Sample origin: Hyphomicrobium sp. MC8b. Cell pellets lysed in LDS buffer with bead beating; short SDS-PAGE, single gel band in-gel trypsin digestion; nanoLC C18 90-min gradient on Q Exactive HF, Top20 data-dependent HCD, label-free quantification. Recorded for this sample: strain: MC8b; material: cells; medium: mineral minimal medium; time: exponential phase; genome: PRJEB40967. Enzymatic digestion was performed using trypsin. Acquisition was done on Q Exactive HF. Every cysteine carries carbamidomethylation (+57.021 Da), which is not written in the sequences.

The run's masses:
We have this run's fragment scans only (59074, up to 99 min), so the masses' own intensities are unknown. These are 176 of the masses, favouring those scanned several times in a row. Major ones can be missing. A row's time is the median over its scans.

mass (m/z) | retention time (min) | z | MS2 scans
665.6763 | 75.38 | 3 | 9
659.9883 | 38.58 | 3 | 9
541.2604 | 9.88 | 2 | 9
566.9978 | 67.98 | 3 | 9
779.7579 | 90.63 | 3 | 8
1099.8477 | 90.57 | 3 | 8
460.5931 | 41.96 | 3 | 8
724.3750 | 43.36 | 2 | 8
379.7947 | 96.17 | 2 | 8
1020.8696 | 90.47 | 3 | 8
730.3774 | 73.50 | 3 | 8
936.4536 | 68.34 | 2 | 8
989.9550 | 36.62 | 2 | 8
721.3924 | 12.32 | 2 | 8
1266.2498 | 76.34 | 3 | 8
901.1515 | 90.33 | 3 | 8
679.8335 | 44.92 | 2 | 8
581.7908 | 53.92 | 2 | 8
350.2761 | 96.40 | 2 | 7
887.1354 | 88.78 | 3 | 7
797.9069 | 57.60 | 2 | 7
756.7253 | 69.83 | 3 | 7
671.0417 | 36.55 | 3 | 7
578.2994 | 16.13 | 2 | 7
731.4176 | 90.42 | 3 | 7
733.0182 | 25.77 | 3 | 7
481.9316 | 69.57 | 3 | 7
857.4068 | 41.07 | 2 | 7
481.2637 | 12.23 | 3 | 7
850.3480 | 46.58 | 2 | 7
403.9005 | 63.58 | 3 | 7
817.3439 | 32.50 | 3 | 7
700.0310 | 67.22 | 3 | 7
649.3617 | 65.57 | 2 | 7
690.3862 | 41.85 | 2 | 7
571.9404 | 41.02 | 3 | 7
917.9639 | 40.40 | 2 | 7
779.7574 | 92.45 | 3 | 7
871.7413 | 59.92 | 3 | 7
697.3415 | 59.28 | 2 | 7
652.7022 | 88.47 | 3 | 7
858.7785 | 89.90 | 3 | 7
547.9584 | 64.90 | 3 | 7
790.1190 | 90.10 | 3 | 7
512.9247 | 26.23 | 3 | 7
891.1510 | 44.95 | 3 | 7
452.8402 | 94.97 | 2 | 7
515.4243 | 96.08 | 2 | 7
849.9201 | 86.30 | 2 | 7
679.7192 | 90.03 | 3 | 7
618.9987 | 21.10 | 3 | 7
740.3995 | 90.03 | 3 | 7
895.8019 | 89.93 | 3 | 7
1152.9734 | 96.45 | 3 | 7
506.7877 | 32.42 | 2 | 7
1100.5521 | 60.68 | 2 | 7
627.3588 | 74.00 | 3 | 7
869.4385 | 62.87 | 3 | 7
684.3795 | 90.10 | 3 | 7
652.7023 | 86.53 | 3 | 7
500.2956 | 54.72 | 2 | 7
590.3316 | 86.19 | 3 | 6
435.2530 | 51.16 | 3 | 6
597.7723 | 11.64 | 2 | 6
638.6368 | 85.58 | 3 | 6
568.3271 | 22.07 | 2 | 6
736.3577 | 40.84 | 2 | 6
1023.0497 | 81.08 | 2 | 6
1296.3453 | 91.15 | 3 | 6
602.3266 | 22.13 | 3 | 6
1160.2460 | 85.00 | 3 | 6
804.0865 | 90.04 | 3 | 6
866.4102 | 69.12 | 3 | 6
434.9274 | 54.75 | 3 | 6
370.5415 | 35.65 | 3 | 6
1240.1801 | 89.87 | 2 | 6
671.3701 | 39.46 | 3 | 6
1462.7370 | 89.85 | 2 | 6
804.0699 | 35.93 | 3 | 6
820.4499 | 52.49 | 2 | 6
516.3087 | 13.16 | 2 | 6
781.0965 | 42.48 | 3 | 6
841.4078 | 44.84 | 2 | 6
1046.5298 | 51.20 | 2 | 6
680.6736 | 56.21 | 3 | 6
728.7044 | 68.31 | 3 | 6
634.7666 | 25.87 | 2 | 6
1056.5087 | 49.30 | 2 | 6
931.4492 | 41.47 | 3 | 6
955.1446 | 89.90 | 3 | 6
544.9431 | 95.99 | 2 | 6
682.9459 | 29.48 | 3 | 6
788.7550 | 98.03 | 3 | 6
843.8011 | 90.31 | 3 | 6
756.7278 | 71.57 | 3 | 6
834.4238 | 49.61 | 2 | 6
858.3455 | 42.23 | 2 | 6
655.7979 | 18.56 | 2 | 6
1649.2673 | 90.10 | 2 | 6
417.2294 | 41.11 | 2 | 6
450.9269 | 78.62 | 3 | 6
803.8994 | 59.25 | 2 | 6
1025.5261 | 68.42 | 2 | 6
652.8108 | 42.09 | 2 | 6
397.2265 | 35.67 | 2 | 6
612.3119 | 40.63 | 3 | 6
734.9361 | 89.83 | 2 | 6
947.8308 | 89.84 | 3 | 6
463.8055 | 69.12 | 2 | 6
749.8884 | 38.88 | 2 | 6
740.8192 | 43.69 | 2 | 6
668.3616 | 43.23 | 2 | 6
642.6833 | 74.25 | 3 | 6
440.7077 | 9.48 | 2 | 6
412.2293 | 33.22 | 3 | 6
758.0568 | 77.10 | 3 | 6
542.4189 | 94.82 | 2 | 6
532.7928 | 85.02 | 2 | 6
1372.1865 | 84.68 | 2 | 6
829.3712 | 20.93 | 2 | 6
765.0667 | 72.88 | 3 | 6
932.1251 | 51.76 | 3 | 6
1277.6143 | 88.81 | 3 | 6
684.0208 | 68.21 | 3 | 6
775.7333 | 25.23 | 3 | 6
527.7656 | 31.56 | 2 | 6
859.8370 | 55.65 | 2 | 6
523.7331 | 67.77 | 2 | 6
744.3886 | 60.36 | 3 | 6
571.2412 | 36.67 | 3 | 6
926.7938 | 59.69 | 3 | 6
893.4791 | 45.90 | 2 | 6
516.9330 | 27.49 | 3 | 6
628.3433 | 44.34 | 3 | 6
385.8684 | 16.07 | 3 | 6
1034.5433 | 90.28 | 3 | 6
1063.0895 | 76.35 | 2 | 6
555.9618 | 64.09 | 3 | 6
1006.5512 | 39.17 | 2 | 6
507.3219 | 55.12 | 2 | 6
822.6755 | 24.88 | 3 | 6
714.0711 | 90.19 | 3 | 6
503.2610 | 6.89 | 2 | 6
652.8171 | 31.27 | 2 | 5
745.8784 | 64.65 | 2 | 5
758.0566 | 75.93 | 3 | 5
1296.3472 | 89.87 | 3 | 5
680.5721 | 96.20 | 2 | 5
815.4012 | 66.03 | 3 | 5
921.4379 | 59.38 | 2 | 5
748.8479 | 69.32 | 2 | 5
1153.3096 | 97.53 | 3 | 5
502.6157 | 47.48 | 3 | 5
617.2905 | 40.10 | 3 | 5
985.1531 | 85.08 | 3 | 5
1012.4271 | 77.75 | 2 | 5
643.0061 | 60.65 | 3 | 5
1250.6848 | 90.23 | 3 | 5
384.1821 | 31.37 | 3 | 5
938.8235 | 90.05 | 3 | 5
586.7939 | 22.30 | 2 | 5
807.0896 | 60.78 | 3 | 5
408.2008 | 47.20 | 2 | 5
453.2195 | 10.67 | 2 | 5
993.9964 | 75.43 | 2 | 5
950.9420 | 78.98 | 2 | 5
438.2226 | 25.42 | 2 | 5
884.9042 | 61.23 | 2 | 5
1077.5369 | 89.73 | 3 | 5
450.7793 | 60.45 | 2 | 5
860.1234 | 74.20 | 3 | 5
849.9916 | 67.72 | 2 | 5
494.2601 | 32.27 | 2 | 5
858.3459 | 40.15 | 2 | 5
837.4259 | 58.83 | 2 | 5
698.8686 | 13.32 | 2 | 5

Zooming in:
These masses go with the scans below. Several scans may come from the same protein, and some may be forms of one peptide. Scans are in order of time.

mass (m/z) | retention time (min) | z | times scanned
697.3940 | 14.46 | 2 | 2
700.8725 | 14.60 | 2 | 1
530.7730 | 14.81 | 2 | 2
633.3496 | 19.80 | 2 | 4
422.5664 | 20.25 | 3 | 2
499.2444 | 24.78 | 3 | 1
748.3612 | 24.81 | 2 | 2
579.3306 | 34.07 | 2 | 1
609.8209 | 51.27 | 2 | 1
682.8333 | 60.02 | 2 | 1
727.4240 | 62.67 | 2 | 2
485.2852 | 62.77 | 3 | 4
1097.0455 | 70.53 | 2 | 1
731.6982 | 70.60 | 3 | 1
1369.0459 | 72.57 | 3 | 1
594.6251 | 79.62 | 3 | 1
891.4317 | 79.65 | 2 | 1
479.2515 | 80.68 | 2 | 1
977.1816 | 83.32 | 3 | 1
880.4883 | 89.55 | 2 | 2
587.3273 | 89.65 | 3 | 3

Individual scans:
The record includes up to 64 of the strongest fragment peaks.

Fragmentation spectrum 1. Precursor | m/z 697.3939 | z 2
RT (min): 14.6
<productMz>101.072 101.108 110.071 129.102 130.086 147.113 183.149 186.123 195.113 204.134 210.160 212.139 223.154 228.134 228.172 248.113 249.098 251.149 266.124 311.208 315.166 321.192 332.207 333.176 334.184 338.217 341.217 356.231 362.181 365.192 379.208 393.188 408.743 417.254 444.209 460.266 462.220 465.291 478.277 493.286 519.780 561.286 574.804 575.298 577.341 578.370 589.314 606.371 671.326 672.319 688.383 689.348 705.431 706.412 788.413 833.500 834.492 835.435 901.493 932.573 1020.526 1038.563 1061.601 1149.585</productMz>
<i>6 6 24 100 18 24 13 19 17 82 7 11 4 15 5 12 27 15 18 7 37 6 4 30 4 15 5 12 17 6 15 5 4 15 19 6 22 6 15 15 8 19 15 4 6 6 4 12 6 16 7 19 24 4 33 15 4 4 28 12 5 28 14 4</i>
Hits:
  KVQHLVQVEEGK 0.99
Protein: Large ribosomal subunit protein uL30 (rpmD, A0A1I7NCP3, Hyphomicrobium facile)
Ions assigned: 129.10 is y1-H2O; 204.13 is y2; 315.17 is y3-H2O; 788.41 is y7; 333.18 is y3; 1038.56 is y9; 901.49 is y8; 705.43 is b6; 147.11 is y1; 110.07 is imm(H); 462.22 is y4; 444.21 is y4-H2O; 689.35 is y6; 186.12 is y2-H2O; 561.29 is y5; 266.12 is internal QH; 130.09 is y1-NH3; 672.32 is y6-NH3; 417.25 is b7^2+; 338.22 is b3-H2O; 228.13 is internal VQ; 493.29 is b4; 251.15 is internal HL; 478.28 is internal VQHL; 379.21 is internal QHL; 833.50 is b7; 574.80 is y10-H2O^2+; 1061.60 is b9; 356.23 is b3; 606.37 is b5; 932.57 is b8; 519.78 is y9^2+; 210.16 is b2-H2O; 688.38 is parent-H2O^2+; 465.29 is a4; 101.11 is a1; 101.07 is imm(Q); 365.19 is internal VQH; 671.33 is y6-H2O; 341.22 is internal LVQ; 228.17 is b2; 1149.59 is y10-NH3; 575.30 is y10-NH3^2+; 223.15 is internal HL-CO; 408.74 is b7-NH3^2+

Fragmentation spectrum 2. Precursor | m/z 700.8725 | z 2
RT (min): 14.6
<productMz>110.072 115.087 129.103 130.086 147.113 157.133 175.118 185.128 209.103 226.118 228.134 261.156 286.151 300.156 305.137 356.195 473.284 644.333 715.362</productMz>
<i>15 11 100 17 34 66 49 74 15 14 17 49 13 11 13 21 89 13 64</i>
Hits: unknown

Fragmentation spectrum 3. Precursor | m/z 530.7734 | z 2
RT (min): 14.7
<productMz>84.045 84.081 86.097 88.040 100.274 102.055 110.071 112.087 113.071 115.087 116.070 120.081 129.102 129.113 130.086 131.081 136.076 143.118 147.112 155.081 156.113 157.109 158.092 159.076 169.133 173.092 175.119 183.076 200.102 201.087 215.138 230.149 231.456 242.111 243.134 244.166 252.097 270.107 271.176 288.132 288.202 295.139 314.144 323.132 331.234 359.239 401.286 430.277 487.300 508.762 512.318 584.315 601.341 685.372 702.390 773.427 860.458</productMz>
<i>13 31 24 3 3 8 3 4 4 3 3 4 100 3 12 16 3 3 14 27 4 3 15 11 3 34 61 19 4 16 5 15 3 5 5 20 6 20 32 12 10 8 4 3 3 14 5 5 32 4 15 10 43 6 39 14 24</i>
Hits:
  EASATNGAALR 0.99
Protein: NAD(P)-dependent dehydrogenase, short-chain alcohol dehydrogenase family (SAMN04488557_1564, A0A1I7NCD6, Hyphomicrobium facile)
Ions assigned: 175.12 is y1; 601.34 is y6; 702.39 is y7; 173.09 is a2; 487.30 is y5; 271.18 is y2-NH3; 860.46 is y9; 86.10 is imm(L/I); 270.11 is b3-H2O; 183.08 is b2-H2O; 131.08 is internal AS-CO; 201.09 is b2; 158.09 is y1-NH3; 359.24 is y3; 773.43 is y8; 84.05 is imm(E-H2O); 159.08 is internal AS; 288.20 is y2; 584.32 is y6-NH3; 102.06 is a1; 430.28 is y4; 200.10 is internal GAA; 112.09 is imm(R-NH3); 314.14 is internal NGAA; 129.11 is imm(R); 157.11 is y1-H2O

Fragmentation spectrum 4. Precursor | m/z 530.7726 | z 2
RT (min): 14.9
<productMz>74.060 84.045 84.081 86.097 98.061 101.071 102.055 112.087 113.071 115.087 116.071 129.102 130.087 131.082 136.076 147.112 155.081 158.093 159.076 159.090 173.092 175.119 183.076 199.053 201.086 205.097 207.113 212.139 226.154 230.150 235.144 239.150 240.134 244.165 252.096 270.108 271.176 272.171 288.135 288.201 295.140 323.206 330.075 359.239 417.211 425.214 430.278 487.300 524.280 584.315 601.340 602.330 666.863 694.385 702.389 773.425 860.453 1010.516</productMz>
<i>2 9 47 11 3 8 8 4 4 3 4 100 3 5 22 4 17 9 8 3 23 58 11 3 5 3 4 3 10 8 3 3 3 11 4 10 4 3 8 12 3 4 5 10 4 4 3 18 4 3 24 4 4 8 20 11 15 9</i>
Same precursor as scan 3 and at about the same time. The peaks in common include that scan's y2, y3, y4, y5, y6, y7, y8 and y9.
Hits:
  EASATNGAALR 0.99
Protein: NAD(P)-dependent dehydrogenase, short-chain alcohol dehydrogenase family (SAMN04488557_1564, A0A1I7NCD6, Hyphomicrobium facile)
Ions assigned: 175.12 is y1; 601.34 is y6; 173.09 is a2; 702.39 is y7; 487.30 is y5; 860.45 is y9; 288.20 is y2; 183.08 is b2-H2O; 773.43 is y8; 86.10 is imm(L/I); 359.24 is y3; 270.11 is b3-H2O; 158.09 is y1-NH3; 84.05 is imm(E-H2O); 159.08 is internal AS; 102.06 is a1; 201.09 is b2; 131.08 is internal AS-CO; 112.09 is imm(R-NH3); 271.18 is y2-NH3; 584.32 is y6-NH3; 430.28 is y4; 74.06 is imm(T)

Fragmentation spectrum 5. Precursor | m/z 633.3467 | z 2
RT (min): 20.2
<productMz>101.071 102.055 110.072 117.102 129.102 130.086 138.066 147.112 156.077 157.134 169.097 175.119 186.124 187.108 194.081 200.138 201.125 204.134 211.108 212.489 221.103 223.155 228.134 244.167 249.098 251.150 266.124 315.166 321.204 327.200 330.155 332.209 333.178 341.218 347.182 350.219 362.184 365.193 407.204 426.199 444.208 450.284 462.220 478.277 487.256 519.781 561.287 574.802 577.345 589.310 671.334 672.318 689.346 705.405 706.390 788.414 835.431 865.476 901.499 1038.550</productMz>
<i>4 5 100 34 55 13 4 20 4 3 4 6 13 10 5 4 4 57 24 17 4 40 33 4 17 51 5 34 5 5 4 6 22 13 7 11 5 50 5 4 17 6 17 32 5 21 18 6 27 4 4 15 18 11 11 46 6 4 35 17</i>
Against scan 1, the neutral mass is about 128.09 Da lighter. Recurring here: that scan's y3, y4, y5, y6, y7, y8, y9 and y9^2+. Shifted by that mass: scan 1's b3 to 228.13 (b2 here), b4 to 365.19 (b3 here), b5 to 478.28 (b4 here), b6 to 577.35 (b5 here), b7 to 705.41 (b6 here).
Hits:
  VQHLVQVEEGK 0.99
Protein: Large ribosomal subunit protein uL30 (rpmD, A0A1I7NCP3, Hyphomicrobium facile)
Ions assigned: 110.07 is imm(H); 204.13 is y2; 129.10 is y1-H2O; 251.15 is internal HL; 365.19 is b3; 788.41 is y7; 223.16 is internal HL-CO; 901.50 is y8; 315.17 is y3-H2O; 228.13 is b2; 478.28 is b4; 577.35 is b5; 211.11 is b2-NH3; 333.18 is y3; 519.78 is y9^2+; 147.11 is y1; 689.35 is y6; 561.29 is y5; 462.22 is y4; 1038.55 is y9; 444.21 is y4-H2O; 672.32 is y6-NH3; 341.22 is internal LVQ; 186.12 is y2-H2O; 130.09 is y1-NH3; 350.22 is internal HLV; 705.41 is b6; 187.11 is y2-NH3; 347.18 is b3-H2O; 450.28 is a4; 574.80 is y10-H2O^2+; 102.06 is imm(E); 266.12 is internal QH; 327.20 is internal VQV; 671.33 is y6-H2O; 101.07 is imm(Q); 200.14 is a2

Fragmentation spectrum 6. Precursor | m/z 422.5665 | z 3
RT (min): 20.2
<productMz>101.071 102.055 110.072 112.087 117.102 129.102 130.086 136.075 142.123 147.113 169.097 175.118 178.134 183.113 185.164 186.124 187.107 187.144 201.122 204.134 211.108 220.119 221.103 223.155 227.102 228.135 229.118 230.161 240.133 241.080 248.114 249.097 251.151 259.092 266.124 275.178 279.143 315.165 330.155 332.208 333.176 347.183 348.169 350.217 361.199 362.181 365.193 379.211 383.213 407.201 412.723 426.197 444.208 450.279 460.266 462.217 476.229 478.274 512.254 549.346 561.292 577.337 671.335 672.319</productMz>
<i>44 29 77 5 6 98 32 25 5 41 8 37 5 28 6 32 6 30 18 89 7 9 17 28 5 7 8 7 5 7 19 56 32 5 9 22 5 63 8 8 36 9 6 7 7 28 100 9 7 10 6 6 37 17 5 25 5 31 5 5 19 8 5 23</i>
Same neutral mass as scan 5, in a different charge state and at about the same time. The peaks in common include scan 5's b3, b4, b5, y1, y2, y3, y4 and y5.
Hits:
  VQHLVQVEEGK 0.99
Protein: Large ribosomal subunit protein uL30 (rpmD, A0A1I7NCP3, Hyphomicrobium facile)
Ions assigned: 365.19 is b3; 129.10 is y1-H2O; 204.13 is y2; 110.07 is imm(H); 315.17 is y3-H2O; 101.07 is imm(Q); 147.11 is y1; 444.21 is y4-H2O; 333.18 is y3; 130.09 is y1-NH3; 251.15 is internal HL; 186.12 is y2-H2O; 478.27 is b4; 102.06 is imm(E); 223.16 is internal HL-CO; 462.22 is y4; 672.32 is y6-NH3; 561.29 is y5; 201.12 is internal VE-CO; 450.28 is a4; 379.21 is internal QHL; 347.18 is b3-H2O; 266.12 is internal QH; 229.12 is internal VE; 577.34 is b5; 350.22 is internal HLV; 228.14 is b2; 241.08 is internal EE-H2O; 211.11 is b2-NH3; 187.11 is y2-NH3; 348.17 is b3-NH3; 549.35 is a5; 259.09 is internal EE; 671.34 is y6-H2O; 460.27 is b4-H2O

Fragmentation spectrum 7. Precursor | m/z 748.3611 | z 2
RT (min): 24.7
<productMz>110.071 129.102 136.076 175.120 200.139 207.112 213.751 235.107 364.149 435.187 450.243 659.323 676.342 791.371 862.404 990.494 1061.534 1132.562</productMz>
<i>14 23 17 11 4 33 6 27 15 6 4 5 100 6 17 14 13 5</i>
Hits:
  AYEAAKADPEFQR 0.99
Protein: Tryptophan synthase beta chain (trpB, A0A1I7MV08, Hyphomicrobium facile)
Ions assigned: 676.34 is y5; 207.11 is a2; 235.11 is b2; 862.40 is y7; 136.08 is imm(Y); 364.15 is b3; 990.49 is y8; 1061.53 is y9; 175.12 is y1; 791.37 is y6; 435.19 is b4; 1132.56 is y10; 659.32 is y5-NH3; 200.14 is internal AK; 450.24 is y3

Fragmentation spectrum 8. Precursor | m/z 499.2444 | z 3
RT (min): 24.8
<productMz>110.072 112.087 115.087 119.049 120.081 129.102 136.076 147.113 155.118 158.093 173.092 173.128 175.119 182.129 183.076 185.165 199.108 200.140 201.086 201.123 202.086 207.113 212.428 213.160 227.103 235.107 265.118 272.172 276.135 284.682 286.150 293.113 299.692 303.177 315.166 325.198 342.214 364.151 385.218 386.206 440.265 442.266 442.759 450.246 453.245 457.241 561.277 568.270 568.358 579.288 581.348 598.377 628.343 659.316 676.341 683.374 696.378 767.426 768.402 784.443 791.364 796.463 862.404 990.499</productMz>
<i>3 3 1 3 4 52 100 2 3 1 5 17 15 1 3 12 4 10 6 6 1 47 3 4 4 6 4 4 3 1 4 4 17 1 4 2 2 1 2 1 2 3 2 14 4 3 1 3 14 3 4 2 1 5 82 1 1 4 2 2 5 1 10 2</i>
The same neutral mass as scan 7, in a different charge state and at about the same time. Shared peaks include scan 7's b2, b3, y1, y3, y5, y6, y7 and y8.
Hits:
  AYEAAKADPEFQR 0.99
Protein: Tryptophan synthase beta chain (trpB, A0A1I7MV08, Hyphomicrobium facile)
Ions assigned: 136.08 is imm(Y); 676.34 is y5; 207.11 is a2; 175.12 is y1; 450.25 is y3; 862.40 is y7; 200.14 is internal AK; 201.09 is internal EA; 235.11 is b2; 791.36 is y6; 659.32 is y5-NH3; 173.09 is internal EA-CO; 227.10 is internal PE; 265.12 is internal YE-CO; 293.11 is internal YE; 315.17 is internal KAD; 120.08 is imm(F); 199.11 is internal PE-CO; 286.15 is y2-NH3; 112.09 is imm(R-NH3); 183.08 is internal EA-H2O; 579.29 is y4; 276.14 is internal FQ; 990.50 is y8; 342.21 is internal AAKA; 303.18 is y2; 158.09 is y1-NH3; 561.28 is y4-H2O; 364.15 is b3

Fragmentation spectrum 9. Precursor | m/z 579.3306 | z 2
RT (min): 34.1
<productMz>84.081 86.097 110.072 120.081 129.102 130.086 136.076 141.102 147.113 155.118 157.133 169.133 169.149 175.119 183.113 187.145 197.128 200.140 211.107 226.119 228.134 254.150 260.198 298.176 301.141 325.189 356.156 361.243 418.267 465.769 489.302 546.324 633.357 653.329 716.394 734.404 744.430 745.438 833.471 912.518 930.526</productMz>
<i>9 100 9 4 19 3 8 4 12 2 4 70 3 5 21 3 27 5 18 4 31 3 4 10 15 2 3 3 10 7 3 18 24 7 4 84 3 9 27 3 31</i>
Hits:
  LNPVTSGAGTLK 0.99
Protein: a variant or close relative of Tryptophan synthase beta chain (trpB, A0A1I7MV08, Hyphomicrobium facile)
Ions assigned: 86.10 is imm(L/I); 734.40 is y8; 169.13 is internal PV-CO; 228.13 is b2; 930.53 is y10; 197.13 is internal PV; 833.47 is y9; 633.36 is y7; 129.10 is y1-H2O; 211.11 is b2-NH3; 546.32 is y6; 147.11 is y1; 418.27 is y4; 298.18 is internal PVT; 84.08 is imm(K-NH3); 465.77 is y10^2+; 200.14 is a2; 260.20 is y2; 716.39 is y8-H2O; 912.52 is y10-H2O; 130.09 is y1-NH3; 361.24 is y3; 489.30 is y5; 325.19 is b3

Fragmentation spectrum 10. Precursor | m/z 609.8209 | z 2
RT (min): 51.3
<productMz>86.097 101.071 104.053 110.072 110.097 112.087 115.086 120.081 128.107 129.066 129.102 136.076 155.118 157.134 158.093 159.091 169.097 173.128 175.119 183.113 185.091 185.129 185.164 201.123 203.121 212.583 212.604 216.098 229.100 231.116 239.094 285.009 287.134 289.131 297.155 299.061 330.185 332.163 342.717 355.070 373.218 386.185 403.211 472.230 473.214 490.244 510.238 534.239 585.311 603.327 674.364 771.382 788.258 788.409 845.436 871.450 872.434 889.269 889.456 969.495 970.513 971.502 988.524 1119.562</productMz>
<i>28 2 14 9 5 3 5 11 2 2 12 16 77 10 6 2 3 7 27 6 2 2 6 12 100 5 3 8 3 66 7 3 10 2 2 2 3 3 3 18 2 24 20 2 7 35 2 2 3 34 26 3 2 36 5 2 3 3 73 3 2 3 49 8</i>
Hits: no reliable match

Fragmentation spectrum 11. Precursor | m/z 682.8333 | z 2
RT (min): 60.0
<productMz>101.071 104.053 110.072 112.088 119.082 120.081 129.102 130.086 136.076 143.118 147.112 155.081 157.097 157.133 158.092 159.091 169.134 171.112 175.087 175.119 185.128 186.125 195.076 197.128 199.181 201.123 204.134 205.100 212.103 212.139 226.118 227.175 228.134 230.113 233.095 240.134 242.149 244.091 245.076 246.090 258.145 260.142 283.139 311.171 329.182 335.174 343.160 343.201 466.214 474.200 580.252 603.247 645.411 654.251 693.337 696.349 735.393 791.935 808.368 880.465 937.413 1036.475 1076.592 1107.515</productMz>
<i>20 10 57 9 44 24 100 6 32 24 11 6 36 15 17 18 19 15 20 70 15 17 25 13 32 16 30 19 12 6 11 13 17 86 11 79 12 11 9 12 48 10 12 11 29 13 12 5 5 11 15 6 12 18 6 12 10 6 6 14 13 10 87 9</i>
Hits:
  GSIAVEDINMMKG 0.99
Protein: NADH-quinone oxidoreductase subunit K (nuoK, A0A1I7NG27, Hyphomicrobium facile)
Ions assigned: 240.13 is b3-H2O; 258.15 is b3; 204.13 is y2; 329.18 is b4; 186.13 is y2-H2O; 580.25 is y5; 937.41 is y8; 335.17 is y3; 343.16 is internal DIN; 311.17 is b4-H2O; 474.20 is internal DINM; 104.05 is imm(M); 1036.48 is y9; 1107.52 is y10; 693.34 is y6; 808.37 is y7; 466.21 is y4

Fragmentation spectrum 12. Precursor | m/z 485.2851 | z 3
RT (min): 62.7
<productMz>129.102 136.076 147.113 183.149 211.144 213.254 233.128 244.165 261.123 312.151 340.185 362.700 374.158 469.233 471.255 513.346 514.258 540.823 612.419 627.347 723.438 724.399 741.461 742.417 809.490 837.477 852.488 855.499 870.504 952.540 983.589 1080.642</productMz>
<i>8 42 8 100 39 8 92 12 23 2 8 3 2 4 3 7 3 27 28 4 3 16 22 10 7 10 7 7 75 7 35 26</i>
Hits:
  LPYPIEEVRLPK 0.99
Ions assigned: 183.15 is a2; 233.13 is internal PY-CO; 870.50 is y7; 136.08 is imm(Y); 211.14 is b2; 983.59 is y8; 612.42 is y5; 540.82 is y9^2+; 1080.64 is y9; 261.12 is internal PY; 741.46 is y6; 724.40 is internal PIEEVR; 244.17 is y2; 340.19 is internal PIE; 129.10 is y1-H2O; 147.11 is y1; 852.49 is y7-H2O; 513.35 is y4; 514.26 is internal EEVR; 471.26 is b4

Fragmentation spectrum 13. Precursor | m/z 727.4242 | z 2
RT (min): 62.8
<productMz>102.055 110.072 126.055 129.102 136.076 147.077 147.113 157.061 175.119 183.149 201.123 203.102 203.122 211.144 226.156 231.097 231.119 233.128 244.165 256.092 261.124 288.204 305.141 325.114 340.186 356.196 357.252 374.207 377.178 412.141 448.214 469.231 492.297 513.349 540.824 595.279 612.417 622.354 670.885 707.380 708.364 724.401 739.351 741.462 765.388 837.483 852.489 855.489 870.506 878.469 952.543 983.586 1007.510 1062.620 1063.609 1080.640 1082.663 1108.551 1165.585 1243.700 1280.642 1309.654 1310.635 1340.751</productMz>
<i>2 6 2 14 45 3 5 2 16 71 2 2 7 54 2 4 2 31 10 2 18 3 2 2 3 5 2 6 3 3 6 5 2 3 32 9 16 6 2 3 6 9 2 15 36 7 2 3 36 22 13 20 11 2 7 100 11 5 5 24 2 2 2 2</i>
The same neutral mass as scan 12, at another charge and at about the same time. Shared peaks include that scan's y2, y4, y5, y6, y7, y8, y9 and y9^2+.
Hits:
  LPYPIEEVRLPK 0.99
Ions assigned: 1080.64 is y9; 183.15 is a2; 211.14 is b2; 136.08 is imm(Y); 870.51 is y7; 540.82 is y9^2+; 233.13 is internal PY-CO; 1243.70 is y10; 983.59 is y8; 261.12 is internal PY; 612.42 is y5; 741.46 is y6; 129.10 is y1-H2O; 244.17 is y2; 724.40 is internal PIEEVR; 1063.61 is y9-NH3; 374.21 is b3; 622.35 is y10^2+; 147.11 is y1; 469.23 is internal PIEE; 356.20 is b3-H2O; 340.19 is internal PIE; 513.35 is y4; 1062.62 is y9-H2O; 102.06 is imm(E); 670.89 is y11^2+; 357.25 is y3; 1340.75 is y11; 226.16 is y2-H2O; 492.30 is y8^2+; 852.49 is y7-H2O

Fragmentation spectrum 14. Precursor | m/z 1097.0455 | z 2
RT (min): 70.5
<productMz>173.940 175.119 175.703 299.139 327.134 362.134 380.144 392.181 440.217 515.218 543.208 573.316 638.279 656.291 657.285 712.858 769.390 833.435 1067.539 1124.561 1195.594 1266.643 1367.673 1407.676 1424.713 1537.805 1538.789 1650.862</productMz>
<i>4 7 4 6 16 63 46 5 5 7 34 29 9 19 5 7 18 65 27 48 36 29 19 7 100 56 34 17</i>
Hits:
  DTYYLIGTAAGPHPYPAMVR 0.99
Protein: Tryptophan synthase beta chain (trpB, A0A1I7MV08, Hyphomicrobium facile)
Ions assigned: 1424.71 is y14; 833.44 is y7; 362.13 is b3-H2O; 1537.81 is y15; 1124.56 is y10; 380.14 is b3; 1195.59 is y11; 543.21 is b4; 573.32 is y5; 1266.64 is y12; 1067.54 is y9; 1367.67 is y13; 656.29 is b5; 769.39 is b6; 1650.86 is y16; 327.13 is internal YY; 638.28 is b5-H2O; 1407.68 is y14-NH3; 712.86 is y14^2+; 175.12 is y1; 299.14 is internal YY-CO; 440.22 is internal YYL

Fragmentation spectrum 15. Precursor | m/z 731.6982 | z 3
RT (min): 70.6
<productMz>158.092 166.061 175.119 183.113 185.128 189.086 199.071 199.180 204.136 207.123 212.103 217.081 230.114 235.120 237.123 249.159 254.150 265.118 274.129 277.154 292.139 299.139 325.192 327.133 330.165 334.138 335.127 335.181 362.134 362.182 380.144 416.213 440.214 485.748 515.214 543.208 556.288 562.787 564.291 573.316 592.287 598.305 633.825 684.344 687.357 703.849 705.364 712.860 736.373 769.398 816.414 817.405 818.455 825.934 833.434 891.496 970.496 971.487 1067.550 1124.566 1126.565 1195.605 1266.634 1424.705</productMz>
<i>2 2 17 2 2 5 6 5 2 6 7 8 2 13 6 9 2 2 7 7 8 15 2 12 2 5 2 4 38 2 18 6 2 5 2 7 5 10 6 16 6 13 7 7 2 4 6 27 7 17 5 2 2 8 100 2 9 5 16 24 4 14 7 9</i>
The same neutral mass as scan 14, in a different charge state and at about the same time. The peaks in common include scan 14's y5, y7, y9, y10, y11, y12, y14 and y14^2+.
Hits:
  DTYYLIGTAAGPHPYPAMVR 0.99
Protein: Tryptophan synthase beta chain (trpB, A0A1I7MV08, Hyphomicrobium facile)
Ions assigned: 833.43 is y7; 362.13 is b3-H2O; 712.86 is y14^2+; 1124.57 is y10; 380.14 is b3; 175.12 is y1; 769.40 is y15^2+; 573.32 is y5; 1067.55 is y9; 299.14 is internal YY-CO; 1195.61 is y11; 598.31 is y11^2+; 235.12 is internal PH; 327.13 is internal YY; 562.79 is y10^2+; 249.16 is internal YL-CO; 970.50 is y8; 1424.71 is y14; 825.93 is y16^2+; 217.08 is b2; 292.14 is internal GPH; 543.21 is b4; 1266.63 is y12; 212.10 is internal GTA-H2O; 684.34 is y13^2+; 736.37 is y6; 633.83 is y12^2+; 277.15 is internal YL; 592.29 is internal PHPYP; 199.07 is b2-H2O; 237.12 is internal TY-CO; 207.12 is internal PH-CO; 189.09 is a2; 556.29 is y5-NH3; 816.41 is y7-NH3; 485.75 is y8^2+; 703.85 is y14-H2O^2+; 440.21 is internal YYL; 515.21 is a4; 265.12 is internal TY; 158.09 is y1-NH3; 230.11 is internal GTA

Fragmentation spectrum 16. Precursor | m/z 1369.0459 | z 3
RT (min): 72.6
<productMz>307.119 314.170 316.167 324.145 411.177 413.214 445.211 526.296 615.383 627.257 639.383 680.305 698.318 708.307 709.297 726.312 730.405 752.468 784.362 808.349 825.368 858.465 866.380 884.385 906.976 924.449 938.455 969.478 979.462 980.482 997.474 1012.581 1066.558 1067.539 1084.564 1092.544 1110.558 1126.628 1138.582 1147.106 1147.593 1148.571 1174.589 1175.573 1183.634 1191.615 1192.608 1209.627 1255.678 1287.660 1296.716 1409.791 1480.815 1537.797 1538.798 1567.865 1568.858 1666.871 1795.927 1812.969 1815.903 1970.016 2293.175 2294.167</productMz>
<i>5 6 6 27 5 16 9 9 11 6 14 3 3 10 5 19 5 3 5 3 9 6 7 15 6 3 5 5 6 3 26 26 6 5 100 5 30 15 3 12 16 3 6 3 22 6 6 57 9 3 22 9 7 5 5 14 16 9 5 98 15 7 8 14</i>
Hits: unknown

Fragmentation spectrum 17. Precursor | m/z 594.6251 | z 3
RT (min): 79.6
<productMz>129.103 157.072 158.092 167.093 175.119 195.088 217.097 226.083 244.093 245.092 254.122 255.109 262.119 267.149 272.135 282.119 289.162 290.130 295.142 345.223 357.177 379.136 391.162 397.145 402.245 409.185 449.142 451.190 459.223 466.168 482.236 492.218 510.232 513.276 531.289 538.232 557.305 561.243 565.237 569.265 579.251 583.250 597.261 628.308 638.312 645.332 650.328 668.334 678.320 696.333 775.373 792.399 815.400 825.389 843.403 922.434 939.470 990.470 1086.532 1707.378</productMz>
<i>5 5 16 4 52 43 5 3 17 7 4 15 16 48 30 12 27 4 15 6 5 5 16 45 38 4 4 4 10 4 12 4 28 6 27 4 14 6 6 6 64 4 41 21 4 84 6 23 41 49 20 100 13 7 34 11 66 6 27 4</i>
Hits:
  HGSDLSVFFFNEINR 0.99
Ions assigned: 792.40 is y6; 645.33 is y5; 939.47 is y7; 579.25 is b6-H2O; 175.12 is y1; 696.33 is b7; 267.15 is internal FF-CO; 397.15 is b4; 195.09 is b2; 678.32 is b7-H2O; 597.26 is b6; 402.25 is y3; 843.40 is b8; 272.14 is y2-NH3; 510.23 is b5; 289.16 is y2; 1086.53 is y8; 531.29 is y4; 668.33 is a7; 628.31 is y5-NH3; 775.37 is y6-NH3; 244.09 is internal NE; 391.16 is internal FNE; 262.12 is internal FN; 158.09 is y1-NH3; 295.14 is internal FF; 815.40 is a8; 282.12 is b3; 482.24 is a5; 922.43 is y7-NH3; 825.39 is b8-H2O; 569.27 is b10^2+; 990.47 is b9; 513.28 is y4-H2O; 379.14 is b4-H2O; 357.18 is internal NEI; 538.23 is internal FFNE; 290.13 is b6-H2O^2+; 167.09 is a2; 254.12 is a3; 492.22 is b5-H2O; 409.19 is internal FFN; 226.08 is internal NE-H2O

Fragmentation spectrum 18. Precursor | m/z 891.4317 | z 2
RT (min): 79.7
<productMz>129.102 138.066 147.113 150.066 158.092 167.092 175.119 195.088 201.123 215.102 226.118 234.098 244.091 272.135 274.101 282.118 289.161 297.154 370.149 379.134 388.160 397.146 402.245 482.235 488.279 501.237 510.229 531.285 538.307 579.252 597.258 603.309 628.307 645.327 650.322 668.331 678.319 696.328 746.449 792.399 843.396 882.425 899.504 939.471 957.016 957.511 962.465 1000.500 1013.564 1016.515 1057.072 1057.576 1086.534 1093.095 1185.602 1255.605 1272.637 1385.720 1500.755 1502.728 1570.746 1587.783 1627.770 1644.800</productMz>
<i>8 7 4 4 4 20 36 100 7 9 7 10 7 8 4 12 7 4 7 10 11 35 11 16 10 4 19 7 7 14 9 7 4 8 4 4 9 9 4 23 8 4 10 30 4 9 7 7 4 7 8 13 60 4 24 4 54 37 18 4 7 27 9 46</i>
Same neutral mass as scan 17, in a different charge state and at about the same time. Recurring here: that scan's y1, y2, y3, y4, y5, y6, y7 and y8.
Hits:
  HGSDLSVFFFNEINR 0.99
Ions assigned: 195.09 is b2; 1086.53 is y8; 1272.64 is y10; 1644.80 is y14; 1385.72 is y11; 175.12 is y1; 397.15 is b4; 939.47 is y7; 1587.78 is y13; 1185.60 is y9; 792.40 is y6; 167.09 is a2; 510.23 is b5; 1500.76 is y12; 482.24 is a5; 579.25 is b6-H2O; 282.12 is b3; 402.25 is y3; 379.13 is b4-H2O; 597.26 is b6; 696.33 is b7; 678.32 is b7-H2O; 1627.77 is y14-NH3; 645.33 is y5; 272.14 is y2-NH3; 843.40 is b8; 1570.75 is y13-NH3; 531.29 is y4; 244.09 is internal NE; 289.16 is y2; 201.12 is internal LS; 882.43 is parent-H2O^2+; 628.31 is y5-NH3; 668.33 is a7; 1255.61 is y10-NH3; 158.09 is y1-NH3

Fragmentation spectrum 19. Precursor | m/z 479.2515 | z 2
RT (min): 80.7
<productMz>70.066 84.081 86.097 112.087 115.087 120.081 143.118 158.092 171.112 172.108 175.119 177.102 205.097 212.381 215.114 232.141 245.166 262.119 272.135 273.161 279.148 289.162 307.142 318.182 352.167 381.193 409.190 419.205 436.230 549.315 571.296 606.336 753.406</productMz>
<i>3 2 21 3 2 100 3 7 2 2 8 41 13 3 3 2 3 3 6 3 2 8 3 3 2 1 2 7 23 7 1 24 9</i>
Hits:
  GFFGIFGGR 0.99
Protein: Tryptophan synthase beta chain (trpB, A0A1I7MV08, Hyphomicrobium facile)
Ions assigned: 120.08 is imm(F); 177.10 is a2; 606.34 is y6; 436.23 is y4; 86.10 is imm(L/I); 205.10 is b2; 753.41 is y7; 175.12 is y1; 289.16 is y3; 158.09 is y1-NH3; 419.21 is y4-NH3; 549.32 is y5; 272.14 is y3-NH3; 262.12 is internal FGG; 318.18 is internal FGI; 215.11 is y2-NH3; 112.09 is imm(R-NH3); 143.12 is internal GI-CO; 352.17 is b3; 171.11 is internal GI; 409.19 is b4; 232.14 is y2; 381.19 is a4

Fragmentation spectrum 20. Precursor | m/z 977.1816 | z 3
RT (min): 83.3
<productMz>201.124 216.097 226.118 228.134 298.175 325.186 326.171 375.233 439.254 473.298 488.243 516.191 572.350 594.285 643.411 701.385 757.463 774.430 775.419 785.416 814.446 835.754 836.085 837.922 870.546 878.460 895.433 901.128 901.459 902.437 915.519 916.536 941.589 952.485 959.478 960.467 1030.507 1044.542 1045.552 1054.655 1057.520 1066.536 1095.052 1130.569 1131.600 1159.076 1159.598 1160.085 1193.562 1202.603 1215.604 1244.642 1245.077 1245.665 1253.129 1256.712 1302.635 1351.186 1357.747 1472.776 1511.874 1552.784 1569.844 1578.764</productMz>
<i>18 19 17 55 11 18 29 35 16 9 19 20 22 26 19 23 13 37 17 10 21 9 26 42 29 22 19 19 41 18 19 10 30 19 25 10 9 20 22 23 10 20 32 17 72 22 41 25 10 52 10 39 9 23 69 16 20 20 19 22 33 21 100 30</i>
Hits:
  LNPVTSGAGTLKDAMNEALRDWVTNVR via the M+1 peak 0.90
Protein: a variant or close relative of Tryptophan synthase beta chain (trpB, A0A1I7MV08, Hyphomicrobium facile)
Ions assigned: 1253.13 is y23^2+; 228.13 is b2; 1202.60 is y22^2+; 837.92 is y14^2+; 901.46 is y25^3+ iso1; 774.43 is y6; 1095.05 is y19^2+; 959.48 is y16^2+; 1045.55 is y8; 1472.78 is y12; 1159.08 is y21^2+; 1552.78 is b16-H2O; 1351.19 is y25^2+; 1066.54 is y18^2+; 216.10 is internal SGA; 901.13 is y25^3+; 895.43 is y15^2+; 325.19 is b3; 1130.57 is y20^2+; 298.18 is internal PVT

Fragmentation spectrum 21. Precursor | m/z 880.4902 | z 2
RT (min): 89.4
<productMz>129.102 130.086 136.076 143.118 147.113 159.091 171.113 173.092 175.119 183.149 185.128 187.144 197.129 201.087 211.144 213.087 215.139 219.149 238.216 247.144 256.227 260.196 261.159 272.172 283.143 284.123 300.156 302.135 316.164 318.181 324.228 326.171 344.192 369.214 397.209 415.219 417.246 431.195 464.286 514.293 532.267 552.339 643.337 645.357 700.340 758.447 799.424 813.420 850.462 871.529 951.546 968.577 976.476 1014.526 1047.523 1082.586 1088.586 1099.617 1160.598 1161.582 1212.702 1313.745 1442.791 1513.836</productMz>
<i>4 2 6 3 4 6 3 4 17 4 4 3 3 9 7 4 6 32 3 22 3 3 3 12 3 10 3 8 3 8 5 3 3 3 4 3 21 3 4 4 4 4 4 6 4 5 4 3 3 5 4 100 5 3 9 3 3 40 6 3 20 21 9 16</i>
Hits:
  FVAETLMPLILDLER 0.99
Protein: a variant or close relative of Tryptophan synthase beta chain (trpB, A0A1I7MV08, Hyphomicrobium facile)
Ions assigned: 968.58 is y8; 1099.62 is y9; 219.15 is a2; 247.14 is b2; 1313.75 is y11; 417.25 is y3; 1212.70 is y10; 175.12 is y1; 1513.84 is y13; 284.12 is internal AET-H2O; 1442.79 is y12; 201.09 is internal AE; 318.18 is b3; 302.14 is internal AET; 211.14 is internal PL; 215.14 is internal TL; 645.36 is y5; 324.23 is internal PLI; 871.53 is y7; 758.45 is y6; 532.27 is y4; 552.34 is internal PLILD; 183.15 is internal PL-CO; 173.09 is internal AE-CO; 951.55 is y8-NH3; 187.14 is internal TL-CO; 171.11 is internal VA; 300.16 is internal VAE; 1082.59 is y9-NH3; 415.22 is internal AETL; 143.12 is internal VA-CO; 197.13 is internal TL-H2O

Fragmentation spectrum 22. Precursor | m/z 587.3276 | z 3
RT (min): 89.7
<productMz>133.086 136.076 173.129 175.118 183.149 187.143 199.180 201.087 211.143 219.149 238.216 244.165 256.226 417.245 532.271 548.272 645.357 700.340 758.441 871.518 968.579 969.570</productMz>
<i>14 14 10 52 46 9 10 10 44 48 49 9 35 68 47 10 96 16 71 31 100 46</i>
The same neutral mass as scan 21, in a different charge state and at about the same time. Recurring here: scan 21's y1, y3, y4, y5, y6, y7 and y8.
Hits:
  FVAETLMPLILDLER 0.99
Protein: a variant or close relative of Tryptophan synthase beta chain (trpB, A0A1I7MV08, Hyphomicrobium facile)
Ions assigned: 968.58 is y8; 645.36 is y5; 758.44 is y6; 417.25 is y3; 175.12 is y1; 219.15 is a2; 532.27 is y4; 183.15 is internal PL-CO; 211.14 is internal PL; 871.52 is y7; 201.09 is internal AE; 548.27 is b5

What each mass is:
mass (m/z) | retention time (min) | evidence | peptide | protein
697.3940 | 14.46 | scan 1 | KVQHLVQVEEGK | rpmD
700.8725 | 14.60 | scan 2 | unassigned | -
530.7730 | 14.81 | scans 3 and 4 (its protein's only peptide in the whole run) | EASATNGAALR | NAD(P)-dependent dehydrogenase, short-chain alcohol dehydrogenase family (A0A1I7NCD6) (rests on one peptide)
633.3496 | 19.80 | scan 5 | VQHLVQVEEGK | rpmD
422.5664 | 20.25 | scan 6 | VQHLVQVEEGK | rpmD
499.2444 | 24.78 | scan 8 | AYEAAKADPEFQR | trpB
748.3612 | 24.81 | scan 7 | AYEAAKADPEFQR | trpB
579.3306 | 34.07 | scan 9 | LNPVTSGAGTLK | a variant or close relative of trpB
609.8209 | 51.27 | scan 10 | unassigned | -
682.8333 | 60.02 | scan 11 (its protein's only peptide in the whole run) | GSIAVEDINMMKG | nuoK (rests on one peptide)
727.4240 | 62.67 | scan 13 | LPYPIEEVRLPK | -
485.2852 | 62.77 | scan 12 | LPYPIEEVRLPK | -
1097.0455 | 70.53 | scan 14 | DTYYLIGTAAGPHPYPAMVR | trpB
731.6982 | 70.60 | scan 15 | DTYYLIGTAAGPHPYPAMVR | trpB
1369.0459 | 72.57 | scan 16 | unassigned | -
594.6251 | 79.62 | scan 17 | HGSDLSVFFFNEINR | -
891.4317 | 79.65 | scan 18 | HGSDLSVFFFNEINR | -
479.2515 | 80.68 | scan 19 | GFFGIFGGR | trpB
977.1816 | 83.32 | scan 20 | LNPVTSGAGTLKDAMNEALRDWVTNVR via the M+1 peak | a variant or close relative of trpB
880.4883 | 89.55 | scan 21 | FVAETLMPLILDLER | a variant or close relative of trpB
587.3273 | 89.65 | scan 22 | FVAETLMPLILDLER | a variant or close relative of trpB

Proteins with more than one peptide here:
- Scans 1, 5 and 6: 2 peptides of Large ribosomal subunit protein uL30 (rpmD, A0A1I7NCP3, Hyphomicrobium facile). These scans cover residues 52-63 of its 63 residues.
- Scans 7, 8, 9, 14, 15, 19, 20, 21 and 22: 6 peptides of Tryptophan synthase beta chain (trpB, A0A1I7MV08, Hyphomicrobium facile) or of its close relatives.